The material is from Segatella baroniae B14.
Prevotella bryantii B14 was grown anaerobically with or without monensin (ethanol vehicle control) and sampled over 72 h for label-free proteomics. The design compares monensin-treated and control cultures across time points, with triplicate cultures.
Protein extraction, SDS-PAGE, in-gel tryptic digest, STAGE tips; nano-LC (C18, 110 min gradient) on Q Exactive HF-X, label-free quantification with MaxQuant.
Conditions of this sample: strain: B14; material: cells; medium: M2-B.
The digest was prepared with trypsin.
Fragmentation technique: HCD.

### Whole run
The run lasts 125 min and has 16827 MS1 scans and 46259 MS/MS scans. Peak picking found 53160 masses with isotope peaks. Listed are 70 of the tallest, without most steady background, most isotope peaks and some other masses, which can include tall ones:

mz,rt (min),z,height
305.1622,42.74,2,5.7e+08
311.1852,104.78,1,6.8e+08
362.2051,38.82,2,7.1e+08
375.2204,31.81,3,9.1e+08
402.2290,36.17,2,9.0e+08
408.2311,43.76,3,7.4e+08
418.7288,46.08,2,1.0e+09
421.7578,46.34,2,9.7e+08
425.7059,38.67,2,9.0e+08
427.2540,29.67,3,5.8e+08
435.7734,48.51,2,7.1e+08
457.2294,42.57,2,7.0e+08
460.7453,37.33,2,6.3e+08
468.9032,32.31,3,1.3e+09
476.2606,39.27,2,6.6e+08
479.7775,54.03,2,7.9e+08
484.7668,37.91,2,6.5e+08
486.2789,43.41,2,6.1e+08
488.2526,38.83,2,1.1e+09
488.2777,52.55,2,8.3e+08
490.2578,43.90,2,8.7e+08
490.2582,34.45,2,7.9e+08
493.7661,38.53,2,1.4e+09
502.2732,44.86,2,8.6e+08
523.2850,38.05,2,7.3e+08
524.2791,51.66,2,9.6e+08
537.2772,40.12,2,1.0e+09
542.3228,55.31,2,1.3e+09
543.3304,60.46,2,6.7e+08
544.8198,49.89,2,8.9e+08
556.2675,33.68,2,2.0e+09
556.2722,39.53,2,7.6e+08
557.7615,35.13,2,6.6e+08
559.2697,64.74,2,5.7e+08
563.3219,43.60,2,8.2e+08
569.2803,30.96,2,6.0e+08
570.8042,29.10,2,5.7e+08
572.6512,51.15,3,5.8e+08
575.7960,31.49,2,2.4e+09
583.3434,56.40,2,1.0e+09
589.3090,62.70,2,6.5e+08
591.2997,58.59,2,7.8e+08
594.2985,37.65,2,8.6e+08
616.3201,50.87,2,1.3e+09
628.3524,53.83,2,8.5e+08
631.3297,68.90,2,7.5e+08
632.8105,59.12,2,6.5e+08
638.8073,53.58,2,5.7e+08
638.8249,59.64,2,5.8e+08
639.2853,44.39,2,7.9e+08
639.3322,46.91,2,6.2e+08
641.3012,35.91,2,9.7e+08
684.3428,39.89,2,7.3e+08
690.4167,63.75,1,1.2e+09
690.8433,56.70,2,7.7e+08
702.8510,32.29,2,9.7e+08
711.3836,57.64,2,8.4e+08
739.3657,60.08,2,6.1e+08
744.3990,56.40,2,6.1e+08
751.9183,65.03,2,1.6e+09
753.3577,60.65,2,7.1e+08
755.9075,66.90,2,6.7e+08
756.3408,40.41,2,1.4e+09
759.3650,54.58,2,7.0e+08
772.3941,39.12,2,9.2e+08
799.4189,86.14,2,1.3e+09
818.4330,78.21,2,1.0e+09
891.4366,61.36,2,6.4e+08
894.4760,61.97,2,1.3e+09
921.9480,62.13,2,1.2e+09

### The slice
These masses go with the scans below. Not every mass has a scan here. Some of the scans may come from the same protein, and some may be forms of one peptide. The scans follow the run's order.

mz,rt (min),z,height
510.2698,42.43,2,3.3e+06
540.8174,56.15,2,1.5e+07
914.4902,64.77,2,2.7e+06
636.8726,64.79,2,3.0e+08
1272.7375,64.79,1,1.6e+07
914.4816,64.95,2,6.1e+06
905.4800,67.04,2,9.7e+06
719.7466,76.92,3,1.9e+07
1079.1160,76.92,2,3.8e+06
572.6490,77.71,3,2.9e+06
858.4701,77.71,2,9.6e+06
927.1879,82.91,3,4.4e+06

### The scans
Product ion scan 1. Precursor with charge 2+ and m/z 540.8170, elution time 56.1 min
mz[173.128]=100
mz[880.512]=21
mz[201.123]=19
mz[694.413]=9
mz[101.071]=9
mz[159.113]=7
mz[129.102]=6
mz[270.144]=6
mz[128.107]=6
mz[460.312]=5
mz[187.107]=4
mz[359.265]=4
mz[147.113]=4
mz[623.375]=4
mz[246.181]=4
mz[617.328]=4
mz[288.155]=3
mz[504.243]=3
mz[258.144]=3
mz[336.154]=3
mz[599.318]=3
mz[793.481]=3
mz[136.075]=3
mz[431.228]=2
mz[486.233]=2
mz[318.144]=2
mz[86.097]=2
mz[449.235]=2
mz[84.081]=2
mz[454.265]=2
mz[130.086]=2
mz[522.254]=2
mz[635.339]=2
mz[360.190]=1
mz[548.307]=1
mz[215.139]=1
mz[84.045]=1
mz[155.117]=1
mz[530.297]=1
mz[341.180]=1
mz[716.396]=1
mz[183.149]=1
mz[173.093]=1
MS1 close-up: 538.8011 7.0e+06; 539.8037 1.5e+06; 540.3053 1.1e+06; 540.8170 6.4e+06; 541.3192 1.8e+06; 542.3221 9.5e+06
Ranked matches:
1. TVSVAYTLVK | 99%
Protein: Putative polygalacturonase (PBR_0366, D8DY17, Segatella baroniae)
Identified fragments: 84.08 immonium K-NH3, 86.10 immonium L/I, 129.10 y1-H2O+, 130.09 y1-NH3+, 136.08 immonium Y, 147.11 y1+, 159.11 int(VS-CO), 173.13 a2+, 187.11 int(VS), 201.12 b2+, 215.14 int(TL), 246.18 y2+, 258.14 int(SVA), 270.14 b3-H2O+, 288.16 b3+, 318.14 int(AYT-H2O), 336.15 int(AYT), 359.27 y3+, 449.24 int(AYTL), 460.31 y4+, 623.38 y5+, 694.41 y6+, 793.48 y7+, 880.51 y8+

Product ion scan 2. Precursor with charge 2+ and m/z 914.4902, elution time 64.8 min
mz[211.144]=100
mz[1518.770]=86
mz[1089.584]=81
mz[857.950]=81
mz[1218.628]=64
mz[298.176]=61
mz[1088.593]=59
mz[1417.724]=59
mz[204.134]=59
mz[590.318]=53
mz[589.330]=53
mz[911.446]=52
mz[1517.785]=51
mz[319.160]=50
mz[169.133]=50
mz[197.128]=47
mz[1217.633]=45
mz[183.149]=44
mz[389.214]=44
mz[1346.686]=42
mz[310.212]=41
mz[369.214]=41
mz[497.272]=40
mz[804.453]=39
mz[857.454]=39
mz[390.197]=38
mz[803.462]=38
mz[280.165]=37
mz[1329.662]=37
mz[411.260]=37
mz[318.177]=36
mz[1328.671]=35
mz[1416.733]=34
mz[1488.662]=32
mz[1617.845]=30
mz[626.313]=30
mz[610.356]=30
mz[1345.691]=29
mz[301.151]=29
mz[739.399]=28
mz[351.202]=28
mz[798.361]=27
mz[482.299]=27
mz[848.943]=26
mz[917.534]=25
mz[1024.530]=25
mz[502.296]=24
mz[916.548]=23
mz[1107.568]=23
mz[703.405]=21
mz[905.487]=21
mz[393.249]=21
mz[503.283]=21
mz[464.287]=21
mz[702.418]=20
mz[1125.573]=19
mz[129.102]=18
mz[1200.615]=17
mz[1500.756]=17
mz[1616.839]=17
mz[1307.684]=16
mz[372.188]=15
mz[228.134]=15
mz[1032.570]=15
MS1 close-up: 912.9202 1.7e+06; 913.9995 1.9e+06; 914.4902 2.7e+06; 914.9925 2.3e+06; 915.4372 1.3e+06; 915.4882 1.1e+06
Ranked matches:
1. IPVTAQEGDITLSLAN(+0.98)GK | 80%
2. other | 20%
Protein: Putative polygalacturonase (PBR_0366, D8DY17, Segatella baroniae), if the peptide is right
Identified fragments: 129.10 y1-H2O+, 169.13 int(PV-CO), 183.15 a2+, 197.13 int(PV), 204.13 y2+, 211.14 b2+, 280.17 int(PVT-H2O), 298.18 int(PVT), 301.15 y3-H2O+, 310.21 b3+, 319.16 y3+, 369.21 int(PVTA), 372.19 y4-H2O+, 390.20 y4+, 393.25 b4-H2O+, 411.26 b4+, 464.29 b5-H2O+, 482.30 b5+, 497.27 int(PVTAQ), 503.28 y5+, 590.32 y6+, 610.36 b6+, 626.31 int(PVTAQE), 703.41 y7+, 739.40 b7+, 804.45 y8+, 848.94 y17-H2O++, 857.95 y17++, 905.49 precursor-H2O++, 911.45 b9+, 917.53 y9+, 1024.53 b10+, 1032.57 y10+, 1089.58 y11+, 1107.57 b11-H2O+, 1125.57 b11+, 1200.62 y12-H2O+, 1218.63 y12+, 1307.68 b13-H2O+, 1328.67 y13-H2O+, 1329.66 y13-NH3+, 1346.69 y13+, 1417.72 y14+, 1500.76 y15-H2O+, 1518.77 y15+, 1617.85 y16+

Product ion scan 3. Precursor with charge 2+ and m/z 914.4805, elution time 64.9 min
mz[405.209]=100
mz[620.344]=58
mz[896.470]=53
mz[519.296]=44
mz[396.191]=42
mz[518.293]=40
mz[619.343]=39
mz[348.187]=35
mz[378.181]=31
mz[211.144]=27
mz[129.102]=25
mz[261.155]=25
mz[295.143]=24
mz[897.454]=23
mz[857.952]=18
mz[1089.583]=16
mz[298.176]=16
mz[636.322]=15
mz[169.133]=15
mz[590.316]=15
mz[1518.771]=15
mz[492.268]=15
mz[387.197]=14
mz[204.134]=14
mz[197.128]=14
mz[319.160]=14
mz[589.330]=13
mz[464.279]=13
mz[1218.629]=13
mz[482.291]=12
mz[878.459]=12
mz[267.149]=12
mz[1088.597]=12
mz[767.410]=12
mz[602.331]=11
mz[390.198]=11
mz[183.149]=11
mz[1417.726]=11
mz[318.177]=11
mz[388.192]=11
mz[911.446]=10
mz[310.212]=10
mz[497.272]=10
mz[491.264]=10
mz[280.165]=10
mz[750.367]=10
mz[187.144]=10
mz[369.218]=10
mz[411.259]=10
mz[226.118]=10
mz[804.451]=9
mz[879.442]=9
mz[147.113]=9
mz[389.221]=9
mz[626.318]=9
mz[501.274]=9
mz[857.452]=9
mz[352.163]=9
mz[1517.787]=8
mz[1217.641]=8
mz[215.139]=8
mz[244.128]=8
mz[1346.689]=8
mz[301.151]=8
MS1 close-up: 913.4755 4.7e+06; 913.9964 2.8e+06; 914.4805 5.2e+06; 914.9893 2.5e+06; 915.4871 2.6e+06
Ranked matches:
1. IPVTAQEGDITLSLAN(+0.98)GK | 85%
2. other | 15%
Protein: Putative polygalacturonase (PBR_0366, D8DY17, Segatella baroniae)
Identified fragments: 129.10 y1-H2O+, 147.11 y1+, 183.15 a2+, 204.13 y2+, 211.14 b2+, 280.17 int(PVT-H2O), 298.18 int(PVT), 301.15 y3-H2O+, 310.21 b3+, 319.16 y3+, 390.20 y4+, 411.26 b4+, 464.28 b5-H2O+, 482.29 b5+, 497.27 int(PVTAQ), 590.32 y6+, 626.32 int(PVTAQE), 804.45 y8+, 857.95 y17++, 911.45 b9+, 1089.58 y11+, 1218.63 y12+, 1346.69 y13+, 1417.73 y14+, 1518.77 y15+

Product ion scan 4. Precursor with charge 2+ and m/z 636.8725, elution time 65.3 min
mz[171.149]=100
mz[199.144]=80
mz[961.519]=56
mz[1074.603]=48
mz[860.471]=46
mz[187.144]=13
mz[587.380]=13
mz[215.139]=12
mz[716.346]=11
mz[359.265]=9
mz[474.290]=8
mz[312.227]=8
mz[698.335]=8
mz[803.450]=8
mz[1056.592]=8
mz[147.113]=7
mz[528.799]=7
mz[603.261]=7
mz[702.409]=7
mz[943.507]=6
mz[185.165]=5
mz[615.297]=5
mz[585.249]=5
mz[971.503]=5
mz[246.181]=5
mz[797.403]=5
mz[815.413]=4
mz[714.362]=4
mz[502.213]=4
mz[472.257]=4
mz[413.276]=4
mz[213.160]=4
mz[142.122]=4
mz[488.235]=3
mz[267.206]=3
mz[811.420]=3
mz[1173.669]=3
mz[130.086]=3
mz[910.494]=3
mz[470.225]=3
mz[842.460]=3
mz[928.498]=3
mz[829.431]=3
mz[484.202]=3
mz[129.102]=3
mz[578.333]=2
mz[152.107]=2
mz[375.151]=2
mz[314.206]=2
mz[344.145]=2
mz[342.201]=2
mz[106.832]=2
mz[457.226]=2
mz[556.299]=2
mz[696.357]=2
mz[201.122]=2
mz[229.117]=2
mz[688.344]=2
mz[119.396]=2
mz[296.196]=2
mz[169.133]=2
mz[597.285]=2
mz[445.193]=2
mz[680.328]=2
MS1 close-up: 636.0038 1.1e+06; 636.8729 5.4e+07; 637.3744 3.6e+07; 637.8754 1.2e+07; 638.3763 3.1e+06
Ranked matches:
1. VVLTGTDLDLVK | 99%
Protein: Putative polygalacturonase (PBR_0366, D8DY17, Segatella baroniae)
Identified fragments: 129.10 y1-H2O+, 130.09 y1-NH3+, 147.11 y1+, 171.15 a2+, 185.17 int(VL-CO), 187.14 int(LT-CO), 199.14 b2+, 201.12 int(DL-CO), 213.16 int(VL), 215.14 int(LT), 229.12 int(DL), 246.18 y2+, 296.20 int(VLT-H2O), 312.23 b3+, 314.21 int(VLT), 342.20 int(LDL), 344.15 int(DLD), 359.27 y3+, 375.15 int(TGTD), 413.28 b4+, 445.19 int(TDLD), 457.23 int(DLDL), 472.26 y9-H2O++, 474.29 y4+, 528.80 y10-H2O++, 578.33 y11-H2O++, 587.38 y5+, 803.45 y7+, 842.46 y8-H2O+, 860.47 y8+, 943.51 y9-H2O+, 961.52 y9+, 1056.59 y10-H2O+, 1074.60 y10+, 1173.67 y11+

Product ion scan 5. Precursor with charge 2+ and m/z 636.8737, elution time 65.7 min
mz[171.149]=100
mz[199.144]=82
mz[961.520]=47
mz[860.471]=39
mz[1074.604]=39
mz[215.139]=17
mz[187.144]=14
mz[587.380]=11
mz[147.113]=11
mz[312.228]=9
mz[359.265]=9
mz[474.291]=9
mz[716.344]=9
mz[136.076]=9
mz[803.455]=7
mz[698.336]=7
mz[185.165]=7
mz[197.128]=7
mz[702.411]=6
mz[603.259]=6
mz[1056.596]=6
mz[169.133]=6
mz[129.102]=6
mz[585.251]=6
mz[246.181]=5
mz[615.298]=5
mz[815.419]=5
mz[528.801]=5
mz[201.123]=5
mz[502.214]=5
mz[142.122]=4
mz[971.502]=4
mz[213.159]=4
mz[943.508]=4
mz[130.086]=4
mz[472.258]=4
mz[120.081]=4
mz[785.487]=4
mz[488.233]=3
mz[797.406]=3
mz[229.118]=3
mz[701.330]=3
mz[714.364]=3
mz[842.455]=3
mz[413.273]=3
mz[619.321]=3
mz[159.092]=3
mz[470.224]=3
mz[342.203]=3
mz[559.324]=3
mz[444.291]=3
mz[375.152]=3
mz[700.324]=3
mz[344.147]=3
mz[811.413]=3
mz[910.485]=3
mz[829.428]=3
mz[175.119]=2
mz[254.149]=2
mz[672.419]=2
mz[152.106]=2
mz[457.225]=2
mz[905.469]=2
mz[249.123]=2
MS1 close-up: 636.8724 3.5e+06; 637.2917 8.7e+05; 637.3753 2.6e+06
Same precursor as scan 4 and at about the same time. Recurring here: scan 4's y2+, y3+, y4+, y5+, y7+, y8+, y9+ and y10+.
Ranked matches:
1. VVLTGTDLDLVK | 99%
Protein: Putative polygalacturonase (PBR_0366, D8DY17, Segatella baroniae)
Identified fragments: 129.10 y1-H2O+, 130.09 y1-NH3+, 147.11 y1+, 171.15 a2+, 185.17 int(VL-CO), 187.14 int(LT-CO), 197.13 int(LT-H2O), 199.14 b2+, 201.12 int(DL-CO), 213.16 int(VL), 215.14 int(LT), 229.12 int(DL), 246.18 y2+, 312.23 b3+, 342.20 int(LDL), 344.15 int(DLD), 359.27 y3+, 375.15 int(TGTD), 413.27 b4+, 457.23 int(DLDL), 472.26 y9-H2O++, 474.29 y4+, 528.80 y10-H2O++, 587.38 y5+, 803.46 y7+, 842.46 y8-H2O+, 860.47 y8+, 943.51 y9-H2O+, 961.52 y9+, 1056.60 y10-H2O+, 1074.60 y10+

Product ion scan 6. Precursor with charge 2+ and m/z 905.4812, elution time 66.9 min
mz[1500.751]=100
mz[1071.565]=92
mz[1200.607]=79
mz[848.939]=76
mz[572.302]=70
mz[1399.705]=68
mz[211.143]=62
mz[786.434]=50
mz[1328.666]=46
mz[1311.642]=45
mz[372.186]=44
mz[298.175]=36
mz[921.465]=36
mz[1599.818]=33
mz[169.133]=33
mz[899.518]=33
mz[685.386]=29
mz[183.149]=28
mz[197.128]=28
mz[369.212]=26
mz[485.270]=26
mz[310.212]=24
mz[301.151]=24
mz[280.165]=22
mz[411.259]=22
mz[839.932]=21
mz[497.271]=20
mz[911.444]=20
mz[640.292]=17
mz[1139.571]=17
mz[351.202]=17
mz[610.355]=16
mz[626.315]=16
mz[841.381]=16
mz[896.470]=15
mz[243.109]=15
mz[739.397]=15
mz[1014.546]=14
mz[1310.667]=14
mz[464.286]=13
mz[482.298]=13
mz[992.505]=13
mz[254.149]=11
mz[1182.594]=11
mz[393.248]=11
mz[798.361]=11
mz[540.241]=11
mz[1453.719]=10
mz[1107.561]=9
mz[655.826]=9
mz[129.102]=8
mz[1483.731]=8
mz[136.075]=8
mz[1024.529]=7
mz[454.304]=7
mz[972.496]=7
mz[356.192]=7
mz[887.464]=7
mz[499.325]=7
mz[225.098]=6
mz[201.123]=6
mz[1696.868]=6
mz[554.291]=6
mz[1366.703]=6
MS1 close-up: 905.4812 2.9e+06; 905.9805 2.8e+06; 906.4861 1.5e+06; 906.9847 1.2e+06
Relative to scan 3, the neutral mass is about 18.00 Da lighter. The peaks in common include scan 3's b2+, b3+, b4+, b5+ and b9+. Moved by the same mass: that scan's y11+ to 1071.57, y12+ to 1200.61, y13+ to 1328.67, y14+ to 1399.71, y15+ to 1500.75.
Ranked matches:
1. IPVTAQEGDITLSLAN(-17.03)GK | 75%
2. other | 25%
Protein: Putative polygalacturonase (PBR_0366, D8DY17, Segatella baroniae), if the peptide is right
Identified fragments: 129.10 y1-H2O+, 169.13 int(PV-CO), 183.15 a2+, 197.13 int(PV), 201.12 int(VT), 211.14 b2+, 280.17 int(PVT-H2O), 298.18 int(PVT), 301.15 y3+, 310.21 b3+, 369.21 int(PVTA), 372.19 y4+, 393.25 b4-H2O+, 411.26 b4+, 454.30 a5+, 464.29 b5-H2O+, 482.30 b5+, 485.27 y5+, 497.27 int(PVTAQ), 554.29 y6-H2O+, 572.30 y6+, 610.36 b6+, 626.32 int(PVTAQE), 655.83 y13-H2O++, 685.39 y7+, 739.40 b7+, 786.43 y8+, 839.93 y17-H2O++, 848.94 y17++, 896.47 precursor-H2O++, 899.52 y9+, 911.44 b9+, 1014.55 y10+, 1024.53 b10+, 1071.57 y11+, 1107.56 b11-H2O+, 1182.59 y12-H2O+, 1200.61 y12+, 1310.67 y13-H2O+, 1311.64 y13-NH3+, 1328.67 y13+, 1399.71 y14+, 1483.73 y15-NH3+, 1500.75 y15+, 1599.82 y16+, 1696.87 y17+

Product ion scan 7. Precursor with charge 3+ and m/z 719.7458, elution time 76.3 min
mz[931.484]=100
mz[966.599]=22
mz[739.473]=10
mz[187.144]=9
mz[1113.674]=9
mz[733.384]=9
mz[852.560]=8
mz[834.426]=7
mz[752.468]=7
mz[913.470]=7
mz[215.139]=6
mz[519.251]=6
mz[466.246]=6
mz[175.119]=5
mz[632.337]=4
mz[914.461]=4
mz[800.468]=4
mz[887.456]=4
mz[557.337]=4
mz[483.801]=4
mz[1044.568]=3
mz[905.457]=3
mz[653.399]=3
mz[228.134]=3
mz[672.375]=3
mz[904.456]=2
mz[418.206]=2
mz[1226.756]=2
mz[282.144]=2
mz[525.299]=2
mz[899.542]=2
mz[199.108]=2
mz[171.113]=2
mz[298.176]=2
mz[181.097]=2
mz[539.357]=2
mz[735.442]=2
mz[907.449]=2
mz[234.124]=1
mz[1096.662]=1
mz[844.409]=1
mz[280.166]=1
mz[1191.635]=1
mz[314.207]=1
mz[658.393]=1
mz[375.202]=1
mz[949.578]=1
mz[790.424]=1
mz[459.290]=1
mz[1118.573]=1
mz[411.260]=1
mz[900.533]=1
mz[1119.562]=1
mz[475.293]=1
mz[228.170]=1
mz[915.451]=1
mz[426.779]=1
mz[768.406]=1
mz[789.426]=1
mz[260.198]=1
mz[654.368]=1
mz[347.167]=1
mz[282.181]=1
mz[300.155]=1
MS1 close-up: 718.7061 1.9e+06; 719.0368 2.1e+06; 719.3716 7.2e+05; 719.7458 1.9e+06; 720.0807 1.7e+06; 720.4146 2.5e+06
Ranked matches:
1. TLVKPTVINFIPTTLTAGDR | 99%
Protein: Putative polygalacturonase (PBR_0366, D8DY17, Segatella baroniae)
Identified fragments: 171.11 int(PT-CO), 175.12 y1+, 181.10 int(PT-H2O), 187.14 a2+, 199.11 int(PT), 215.14 b2+, 228.13 int(IN), 228.17 int(VK), 280.17 int(PTV-H2O), 282.14 int(PTT-H2O), 298.18 int(PTV), 300.16 int(PTT), 314.21 b3+, 347.17 y3+, 375.20 int(INF), 411.26 int(PTVI), 418.21 y4+, 426.78 b8++, 466.25 y9++, 475.29 b9-NH3++, 483.80 b9++, 519.25 y5+, 525.30 int(PTVIN), 539.36 b5+, 557.34 b10++, 632.34 y6+, 653.40 b12-H2O++, 672.38 int(PTVINF), 733.38 y7+, 739.47 b7+, 834.43 y8+, 852.56 b8+, 913.47 y9-H2O+, 914.46 y9-NH3+, 931.48 y9+, 949.58 b9-NH3+, 966.60 b9+, 1044.57 y10+, 1113.67 b10+, 1191.64 y11+, 1226.76 b11+

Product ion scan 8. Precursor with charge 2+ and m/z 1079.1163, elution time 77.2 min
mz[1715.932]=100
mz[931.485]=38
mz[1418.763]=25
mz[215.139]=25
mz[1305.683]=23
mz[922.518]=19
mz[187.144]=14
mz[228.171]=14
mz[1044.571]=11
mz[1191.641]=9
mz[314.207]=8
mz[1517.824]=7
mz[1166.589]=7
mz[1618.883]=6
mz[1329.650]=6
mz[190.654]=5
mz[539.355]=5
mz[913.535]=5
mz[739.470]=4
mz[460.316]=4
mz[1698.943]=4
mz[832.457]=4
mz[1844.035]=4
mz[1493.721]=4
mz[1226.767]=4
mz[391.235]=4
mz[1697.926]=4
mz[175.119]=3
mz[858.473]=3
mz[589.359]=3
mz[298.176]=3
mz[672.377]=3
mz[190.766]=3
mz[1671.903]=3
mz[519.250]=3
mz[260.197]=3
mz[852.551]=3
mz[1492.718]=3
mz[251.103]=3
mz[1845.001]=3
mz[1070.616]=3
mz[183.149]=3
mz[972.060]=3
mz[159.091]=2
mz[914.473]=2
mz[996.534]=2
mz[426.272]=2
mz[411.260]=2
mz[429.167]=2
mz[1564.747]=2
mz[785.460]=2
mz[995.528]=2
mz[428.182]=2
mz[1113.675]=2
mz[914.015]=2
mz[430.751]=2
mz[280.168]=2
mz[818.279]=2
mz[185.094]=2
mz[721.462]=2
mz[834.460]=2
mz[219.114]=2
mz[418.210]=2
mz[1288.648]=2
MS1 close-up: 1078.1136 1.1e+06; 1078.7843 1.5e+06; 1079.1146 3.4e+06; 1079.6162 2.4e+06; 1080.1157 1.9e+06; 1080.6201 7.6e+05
Same neutral mass as scan 7, at another charge. Shared peaks include that scan's b10+, b11+, y1+, y4+, y5+, y9+, y10+ and y11+.
Ranked matches:
1. TLVKPTVINFIPTTLTAGDR | 99%
Protein: Putative polygalacturonase (PBR_0366, D8DY17, Segatella baroniae)
Identified fragments: 175.12 y1+, 187.14 a2+, 215.14 b2+, 228.17 int(VK), 280.17 int(PTV-H2O), 298.18 int(PTV), 314.21 b3+, 411.26 int(PTVI), 418.21 y4+, 426.27 int(VKPT), 519.25 y5+, 539.36 b5+, 672.38 int(PTVINF), 721.46 b7-H2O+, 739.47 b7+, 852.55 b8+, 858.47 y16++, 914.02 y17-NH3++, 922.52 y17++, 931.49 y9+, 972.06 y18++, 1044.57 y10+, 1070.62 precursor-NH3++, 1113.68 b10+, 1191.64 y11+, 1226.77 b11+, 1288.65 y12-NH3+, 1305.68 y12+, 1418.76 y13+, 1517.82 y14+, 1618.88 y15+, 1697.93 y16-H2O+, 1698.94 y16-H2O+ iso1, 1715.93 y16+, 1844.04 y17+

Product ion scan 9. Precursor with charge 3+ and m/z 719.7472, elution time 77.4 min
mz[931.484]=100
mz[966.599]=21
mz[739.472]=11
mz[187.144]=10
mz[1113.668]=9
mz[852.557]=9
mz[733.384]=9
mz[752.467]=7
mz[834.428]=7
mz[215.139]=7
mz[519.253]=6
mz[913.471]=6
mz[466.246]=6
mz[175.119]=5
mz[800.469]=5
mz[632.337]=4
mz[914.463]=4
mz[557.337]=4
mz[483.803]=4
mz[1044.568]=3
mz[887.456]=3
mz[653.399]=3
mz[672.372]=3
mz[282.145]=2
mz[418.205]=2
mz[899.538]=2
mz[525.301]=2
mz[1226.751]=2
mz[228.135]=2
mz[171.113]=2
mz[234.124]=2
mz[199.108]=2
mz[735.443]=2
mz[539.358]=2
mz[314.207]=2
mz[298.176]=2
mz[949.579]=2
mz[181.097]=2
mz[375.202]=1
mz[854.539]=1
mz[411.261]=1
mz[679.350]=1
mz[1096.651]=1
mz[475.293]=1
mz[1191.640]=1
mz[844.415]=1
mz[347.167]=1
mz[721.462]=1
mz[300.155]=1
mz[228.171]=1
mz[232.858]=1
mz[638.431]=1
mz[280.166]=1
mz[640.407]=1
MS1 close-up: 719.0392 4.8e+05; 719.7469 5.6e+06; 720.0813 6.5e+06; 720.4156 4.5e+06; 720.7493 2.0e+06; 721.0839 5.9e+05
Same neutral mass as scan 8, at another charge and at about the same time. Shared peaks include scan 8's b10+, b11+, y1+, y4+, y5+, y9+, y10+ and y11+.
Ranked matches:
1. TLVKPTVINFIPTTLTAGDR | 99%
Protein: Putative polygalacturonase (PBR_0366, D8DY17, Segatella baroniae)
Identified fragments: 171.11 int(PT-CO), 175.12 y1+, 181.10 int(PT-H2O), 187.14 a2+, 199.11 int(PT), 215.14 b2+, 228.14 int(IN), 228.17 int(VK), 280.17 int(PTV-H2O), 282.15 int(PTT-H2O), 298.18 int(PTV), 300.16 int(PTT), 314.21 b3+, 347.17 y3+, 375.20 int(INF), 411.26 int(PTVI), 418.21 y4+, 466.25 y9++, 475.29 b9-NH3++, 483.80 b9++, 519.25 y5+, 525.30 int(PTVIN), 539.36 b5+, 557.34 b10++, 632.34 y6+, 640.41 b6+, 653.40 b12-H2O++, 672.37 int(PTVINF), 721.46 b7-H2O+, 733.38 y7+, 739.47 b7+, 834.43 y8+, 852.56 b8+, 913.47 y9-H2O+, 914.46 y9-NH3+, 931.48 y9+, 949.58 b9-NH3+, 966.60 b9+, 1044.57 y10+, 1113.67 b10+, 1191.64 y11+, 1226.75 b11+

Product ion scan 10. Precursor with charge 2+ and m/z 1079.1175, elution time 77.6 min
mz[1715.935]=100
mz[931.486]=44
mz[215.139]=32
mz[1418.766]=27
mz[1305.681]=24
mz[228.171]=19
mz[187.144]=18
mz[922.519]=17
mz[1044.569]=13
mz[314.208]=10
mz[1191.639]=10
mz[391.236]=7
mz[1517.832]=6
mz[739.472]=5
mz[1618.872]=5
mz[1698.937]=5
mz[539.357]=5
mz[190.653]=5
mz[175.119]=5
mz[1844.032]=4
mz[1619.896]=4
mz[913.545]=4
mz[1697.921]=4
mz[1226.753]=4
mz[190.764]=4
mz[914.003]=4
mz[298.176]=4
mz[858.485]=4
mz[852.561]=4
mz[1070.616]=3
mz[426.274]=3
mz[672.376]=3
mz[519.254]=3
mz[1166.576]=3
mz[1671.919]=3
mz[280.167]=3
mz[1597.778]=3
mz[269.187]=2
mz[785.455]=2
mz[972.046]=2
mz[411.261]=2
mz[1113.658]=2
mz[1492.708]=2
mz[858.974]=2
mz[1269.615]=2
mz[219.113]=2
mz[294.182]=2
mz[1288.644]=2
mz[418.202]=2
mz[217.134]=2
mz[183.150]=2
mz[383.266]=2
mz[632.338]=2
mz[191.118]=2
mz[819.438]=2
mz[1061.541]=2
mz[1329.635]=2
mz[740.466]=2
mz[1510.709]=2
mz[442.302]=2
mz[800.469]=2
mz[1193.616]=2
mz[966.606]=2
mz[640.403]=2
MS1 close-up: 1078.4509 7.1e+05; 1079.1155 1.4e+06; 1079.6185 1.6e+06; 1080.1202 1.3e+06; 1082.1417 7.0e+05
The same neutral mass as scan 9, at another charge and at about the same time. Shared peaks include scan 9's b11+, y1+, y4+, y5+, y6+, y9+, y10+ and y11+.
Ranked matches:
1. TLVKPTVINFIPTTLTAGDR | 99%
Protein: Putative polygalacturonase (PBR_0366, D8DY17, Segatella baroniae)
Identified fragments: 175.12 y1+, 187.14 a2+, 215.14 b2+, 228.17 int(VK), 280.17 int(PTV-H2O), 298.18 int(PTV), 314.21 b3+, 411.26 int(PTVI), 418.20 y4+, 426.27 int(VKPT), 442.30 b4+, 519.25 y5+, 539.36 b5+, 632.34 y6+, 640.40 b6+, 672.38 int(PTVINF), 739.47 b7+, 852.56 b8+, 914.00 y17-NH3++, 922.52 y17++, 931.49 y9+, 966.61 b9+, 972.05 y18++, 1044.57 y10+, 1113.66 b10+, 1191.64 y11+, 1226.75 b11+, 1288.64 y12-NH3+, 1305.68 y12+, 1418.77 y13+, 1517.83 y14+, 1618.87 y15+, 1697.92 y16-H2O+, 1698.94 y16-H2O+ iso1, 1715.94 y16+, 1844.03 y17+

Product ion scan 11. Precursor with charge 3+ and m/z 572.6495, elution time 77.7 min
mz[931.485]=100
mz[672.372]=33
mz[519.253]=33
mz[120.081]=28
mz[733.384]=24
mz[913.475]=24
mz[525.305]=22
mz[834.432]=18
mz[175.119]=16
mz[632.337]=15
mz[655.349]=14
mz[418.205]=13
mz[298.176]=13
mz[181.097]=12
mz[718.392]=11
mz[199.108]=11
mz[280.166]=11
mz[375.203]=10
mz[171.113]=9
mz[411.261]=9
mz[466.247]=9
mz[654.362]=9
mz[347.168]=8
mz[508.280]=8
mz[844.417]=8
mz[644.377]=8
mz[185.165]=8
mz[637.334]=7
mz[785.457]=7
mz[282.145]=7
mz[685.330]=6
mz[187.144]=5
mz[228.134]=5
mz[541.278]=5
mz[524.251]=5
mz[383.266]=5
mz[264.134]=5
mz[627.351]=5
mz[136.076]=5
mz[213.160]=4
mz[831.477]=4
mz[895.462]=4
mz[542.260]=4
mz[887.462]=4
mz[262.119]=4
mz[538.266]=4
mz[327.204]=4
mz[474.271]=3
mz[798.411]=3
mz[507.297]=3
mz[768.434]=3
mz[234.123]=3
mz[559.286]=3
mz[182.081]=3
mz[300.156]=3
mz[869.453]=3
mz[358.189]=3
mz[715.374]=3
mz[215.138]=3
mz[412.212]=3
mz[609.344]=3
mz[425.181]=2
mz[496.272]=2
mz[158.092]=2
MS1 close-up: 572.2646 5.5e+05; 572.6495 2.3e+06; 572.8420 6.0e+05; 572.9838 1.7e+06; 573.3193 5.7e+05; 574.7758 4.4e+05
Compared with scan 7, this peptide measures about 441.29 Da lighter. Shared peaks include that scan's y3+, y4+, y5+, y6+, y7+, y8+, y9+ and y9++. Moved by the same mass: that scan's b7+ to 298.18 (b3+ here), b8+ to 411.26 (b4+ here), b9+ to 525.31 (b5+ here), b10+ to 672.37 (b6+ here), b11+ to 785.46 (b7+ here).
Ranked matches:
1. PTVINFIPTTLTAGDR | 99%
Protein: Putative polygalacturonase (PBR_0366, D8DY17, Segatella baroniae)
Identified fragments: 120.08 immonium F, 158.09 y1-NH3+, 171.11 a2+, 175.12 y1+, 181.10 b2-H2O+, 185.17 int(VI-CO), 187.14 int(TL-CO), 199.11 b2+, 213.16 int(VI), 215.14 int(TL), 228.13 int(IN), 234.12 int(NF-CO), 262.12 int(NF), 280.17 b3-H2O+, 282.15 int(PTT-H2O), 298.18 b3+, 300.16 int(PTT), 327.20 int(VIN), 347.17 y3+, 358.19 y7-H2O++, 375.20 int(INF), 383.27 a4+, 411.26 b4+, 418.21 y4+, 466.25 y9++, 474.27 int(VINF), 507.30 b5-H2O+, 508.28 b5-NH3+, 519.25 y5+, 525.31 b5+, 632.34 y6+, 644.38 a6+, 654.36 b6-H2O+, 655.35 b6-NH3+, 672.37 b6+, 715.37 y7-H2O+, 733.38 y7+, 768.43 b7-NH3+, 785.46 b7+, 834.43 y8+, 913.48 y9-H2O+, 931.49 y9+

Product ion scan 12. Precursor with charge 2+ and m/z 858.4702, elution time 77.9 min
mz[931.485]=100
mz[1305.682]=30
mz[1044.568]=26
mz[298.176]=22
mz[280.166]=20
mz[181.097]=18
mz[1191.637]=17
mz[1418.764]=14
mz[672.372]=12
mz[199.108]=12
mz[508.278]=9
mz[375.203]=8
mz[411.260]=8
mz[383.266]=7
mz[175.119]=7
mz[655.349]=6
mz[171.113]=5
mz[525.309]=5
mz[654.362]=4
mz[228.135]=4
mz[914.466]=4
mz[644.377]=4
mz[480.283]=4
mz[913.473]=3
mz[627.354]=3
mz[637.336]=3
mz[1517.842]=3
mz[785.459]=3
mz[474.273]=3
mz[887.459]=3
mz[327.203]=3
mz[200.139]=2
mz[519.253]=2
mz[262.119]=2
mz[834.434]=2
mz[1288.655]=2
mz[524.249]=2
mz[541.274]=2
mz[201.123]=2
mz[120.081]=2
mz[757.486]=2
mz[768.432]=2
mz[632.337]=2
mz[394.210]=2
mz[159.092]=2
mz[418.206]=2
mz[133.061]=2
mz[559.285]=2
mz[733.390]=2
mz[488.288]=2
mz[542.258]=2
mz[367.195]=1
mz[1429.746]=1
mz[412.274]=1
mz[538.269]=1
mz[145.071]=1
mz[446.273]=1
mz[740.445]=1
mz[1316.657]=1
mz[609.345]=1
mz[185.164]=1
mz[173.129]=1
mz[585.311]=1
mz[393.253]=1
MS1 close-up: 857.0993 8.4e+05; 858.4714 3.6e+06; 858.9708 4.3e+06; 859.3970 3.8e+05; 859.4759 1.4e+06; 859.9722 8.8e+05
The same neutral mass as scan 11, in a different charge state and at about the same time. The peaks in common include that scan's b7+, y1+, y4+, y5+, y6+, y7+, y8+ and y9+.
Ranked matches:
1. PTVINFIPTTLTAGDR | 99%
Protein: Putative polygalacturonase (PBR_0366, D8DY17, Segatella baroniae)
Identified fragments: 120.08 immonium F, 171.11 a2+, 173.13 int(TV-CO), 175.12 y1+, 181.10 b2-H2O+, 199.11 b2+, 200.14 int(IN-CO), 201.12 int(TV), 228.14 int(IN), 262.12 int(NF), 280.17 b3-H2O+, 298.18 b3+, 327.20 int(VIN), 375.20 int(INF), 383.27 a4+, 393.25 b4-H2O+, 411.26 b4+, 418.21 y4+, 474.27 int(VINF), 488.29 int(INFI), 508.28 b5-NH3+, 519.25 y5+, 525.31 b5+, 632.34 y6+, 644.38 a6+, 654.36 b6-H2O+, 655.35 b6-NH3+, 672.37 b6+, 733.39 y7+, 768.43 b7-NH3+, 785.46 b7+, 834.43 y8+, 913.47 y9-H2O+, 914.47 y9-NH3+, 931.49 y9+, 1044.57 y10+, 1191.64 y11+, 1288.66 y12-NH3+, 1305.68 y12+, 1418.76 y13+, 1517.84 y14+

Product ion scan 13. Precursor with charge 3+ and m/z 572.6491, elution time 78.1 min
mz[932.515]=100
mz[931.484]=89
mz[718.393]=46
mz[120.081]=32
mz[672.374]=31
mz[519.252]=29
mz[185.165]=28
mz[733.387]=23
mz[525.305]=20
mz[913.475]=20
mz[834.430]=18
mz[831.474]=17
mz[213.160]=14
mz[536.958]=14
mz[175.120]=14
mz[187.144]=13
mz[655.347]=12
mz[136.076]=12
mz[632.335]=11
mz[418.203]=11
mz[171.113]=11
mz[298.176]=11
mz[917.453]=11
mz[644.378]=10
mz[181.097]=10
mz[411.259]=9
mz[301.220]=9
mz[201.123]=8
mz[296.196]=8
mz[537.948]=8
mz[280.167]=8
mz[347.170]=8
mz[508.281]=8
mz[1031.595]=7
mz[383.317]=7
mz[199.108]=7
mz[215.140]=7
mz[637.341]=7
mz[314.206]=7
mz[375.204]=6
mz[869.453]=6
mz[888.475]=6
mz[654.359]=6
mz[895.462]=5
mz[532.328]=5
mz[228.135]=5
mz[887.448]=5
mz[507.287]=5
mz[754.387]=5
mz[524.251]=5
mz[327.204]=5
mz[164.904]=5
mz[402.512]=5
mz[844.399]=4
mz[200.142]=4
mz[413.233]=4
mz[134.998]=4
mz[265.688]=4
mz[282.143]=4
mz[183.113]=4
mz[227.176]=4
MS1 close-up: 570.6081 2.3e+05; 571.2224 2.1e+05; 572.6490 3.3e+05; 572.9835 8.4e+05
Same neutral mass as scan 12, in a different charge state and at about the same time. Recurring here: scan 12's b6+, y1+, y4+, y5+, y6+, y7+, y8+ and y9+.
Ranked matches:
1. PTVINFIPTTLTAGDR | 99%
Protein: Putative polygalacturonase (PBR_0366, D8DY17, Segatella baroniae)
Identified fragments: 120.08 immonium F, 171.11 a2+, 175.12 y1+, 181.10 b2-H2O+, 183.11 int(TV-H2O), 185.17 int(VI-CO), 187.14 int(TL-CO), 199.11 b2+, 201.12 int(TV), 213.16 int(VI), 215.14 int(TL), 228.14 int(IN), 280.17 b3-H2O+, 296.20 int(TVI-H2O), 298.18 b3+, 314.21 int(TVI), 327.20 int(VIN), 347.17 y3+, 375.20 int(INF), 411.26 b4+, 418.20 y4+, 507.29 b5-H2O+, 508.28 b5-NH3+, 519.25 y5+, 525.31 b5+, 632.34 y6+, 644.38 a6+, 654.36 b6-H2O+, 655.35 b6-NH3+, 672.37 b6+, 733.39 y7+, 834.43 y8+, 913.48 y9-H2O+, 931.48 y9+

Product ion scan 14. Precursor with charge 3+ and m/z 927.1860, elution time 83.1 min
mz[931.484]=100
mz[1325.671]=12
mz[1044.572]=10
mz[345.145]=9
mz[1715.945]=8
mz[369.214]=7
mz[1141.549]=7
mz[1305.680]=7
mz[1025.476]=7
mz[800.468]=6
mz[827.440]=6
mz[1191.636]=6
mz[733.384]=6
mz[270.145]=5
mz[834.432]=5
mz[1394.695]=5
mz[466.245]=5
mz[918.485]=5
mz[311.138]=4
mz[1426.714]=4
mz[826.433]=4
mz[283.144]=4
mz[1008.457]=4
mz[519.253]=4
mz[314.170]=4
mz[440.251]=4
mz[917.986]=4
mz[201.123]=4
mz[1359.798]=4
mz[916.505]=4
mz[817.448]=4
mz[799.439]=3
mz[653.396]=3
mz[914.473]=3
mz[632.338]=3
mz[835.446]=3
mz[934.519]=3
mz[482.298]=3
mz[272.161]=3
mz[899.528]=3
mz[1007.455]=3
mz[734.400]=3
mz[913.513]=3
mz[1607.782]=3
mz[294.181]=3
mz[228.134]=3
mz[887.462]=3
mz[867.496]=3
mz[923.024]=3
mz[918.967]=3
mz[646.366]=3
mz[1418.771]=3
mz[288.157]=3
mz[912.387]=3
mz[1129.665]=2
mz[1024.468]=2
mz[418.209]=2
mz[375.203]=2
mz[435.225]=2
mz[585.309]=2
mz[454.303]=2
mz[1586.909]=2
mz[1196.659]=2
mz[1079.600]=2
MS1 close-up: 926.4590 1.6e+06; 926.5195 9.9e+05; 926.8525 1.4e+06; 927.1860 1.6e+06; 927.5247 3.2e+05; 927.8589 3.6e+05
Ranked matches:
1. TVSVAYTLVKPTVINFIPTTLTAGDR with an M+2 precursor | 99%
Protein: Putative polygalacturonase (PBR_0366, D8DY17, Segatella baroniae)
Identified fragments: 201.12 b2+, 228.13 int(IN), 270.15 b3-H2O+, 288.16 b3+, 369.21 b4-H2O+, 375.20 int(INF), 418.21 y4+, 435.23 int(VAYT), 440.25 b5-H2O+, 466.25 y9++, 519.25 y5+, 632.34 y6+, 733.38 y7+, 817.45 b8-H2O+, 834.43 y8+, 835.45 b8+, 867.50 b16++, 913.51 y17-H2O++, 914.47 y9-NH3+, 916.51 b9-H2O+, 931.48 y9+, 934.52 b9+, 1044.57 y10+, 1191.64 y11+, 1305.68 y12+, 1359.80 b13+, 1418.77 y13+, 1586.91 b15+, 1715.95 y16+

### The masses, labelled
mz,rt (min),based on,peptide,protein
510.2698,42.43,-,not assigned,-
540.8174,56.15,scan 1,TVSVAYTLVK,Putative polygalacturonase (D8DY17)
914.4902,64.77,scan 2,IPVTAQEGDITLSLAN(+0.98)GK (uncertain),"Putative polygalacturonase (D8DY17), if the peptide is right"
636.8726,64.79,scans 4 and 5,VVLTGTDLDLVK,Putative polygalacturonase (D8DY17)
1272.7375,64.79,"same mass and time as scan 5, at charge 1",VVLTGTDLDLVK,Putative polygalacturonase (D8DY17)
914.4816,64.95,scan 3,IPVTAQEGDITLSLAN(+0.98)GK,Putative polygalacturonase (D8DY17)
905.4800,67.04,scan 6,IPVTAQEGDITLSLAN(-17.03)GK (uncertain),"Putative polygalacturonase (D8DY17), if the peptide is right"
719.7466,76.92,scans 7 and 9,TLVKPTVINFIPTTLTAGDR,Putative polygalacturonase (D8DY17)
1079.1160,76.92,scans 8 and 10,TLVKPTVINFIPTTLTAGDR,Putative polygalacturonase (D8DY17)
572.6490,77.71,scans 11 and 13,PTVINFIPTTLTAGDR,Putative polygalacturonase (D8DY17)
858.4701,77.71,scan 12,PTVINFIPTTLTAGDR,Putative polygalacturonase (D8DY17)
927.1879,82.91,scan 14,TVSVAYTLVKPTVINFIPTTLTAGDR with an M+2 precursor,Putative polygalacturonase (D8DY17)

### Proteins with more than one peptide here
- Scans 1, 3, 4, 5, 7, 8, 9, 10, 11, 12, 13 and 14: 6 peptides of Putative polygalacturonase (PBR_0366, D8DY17, Segatella baroniae). These scans cover residues 349-404 of its 654 residues. Scans 2 and 6 may belong here too.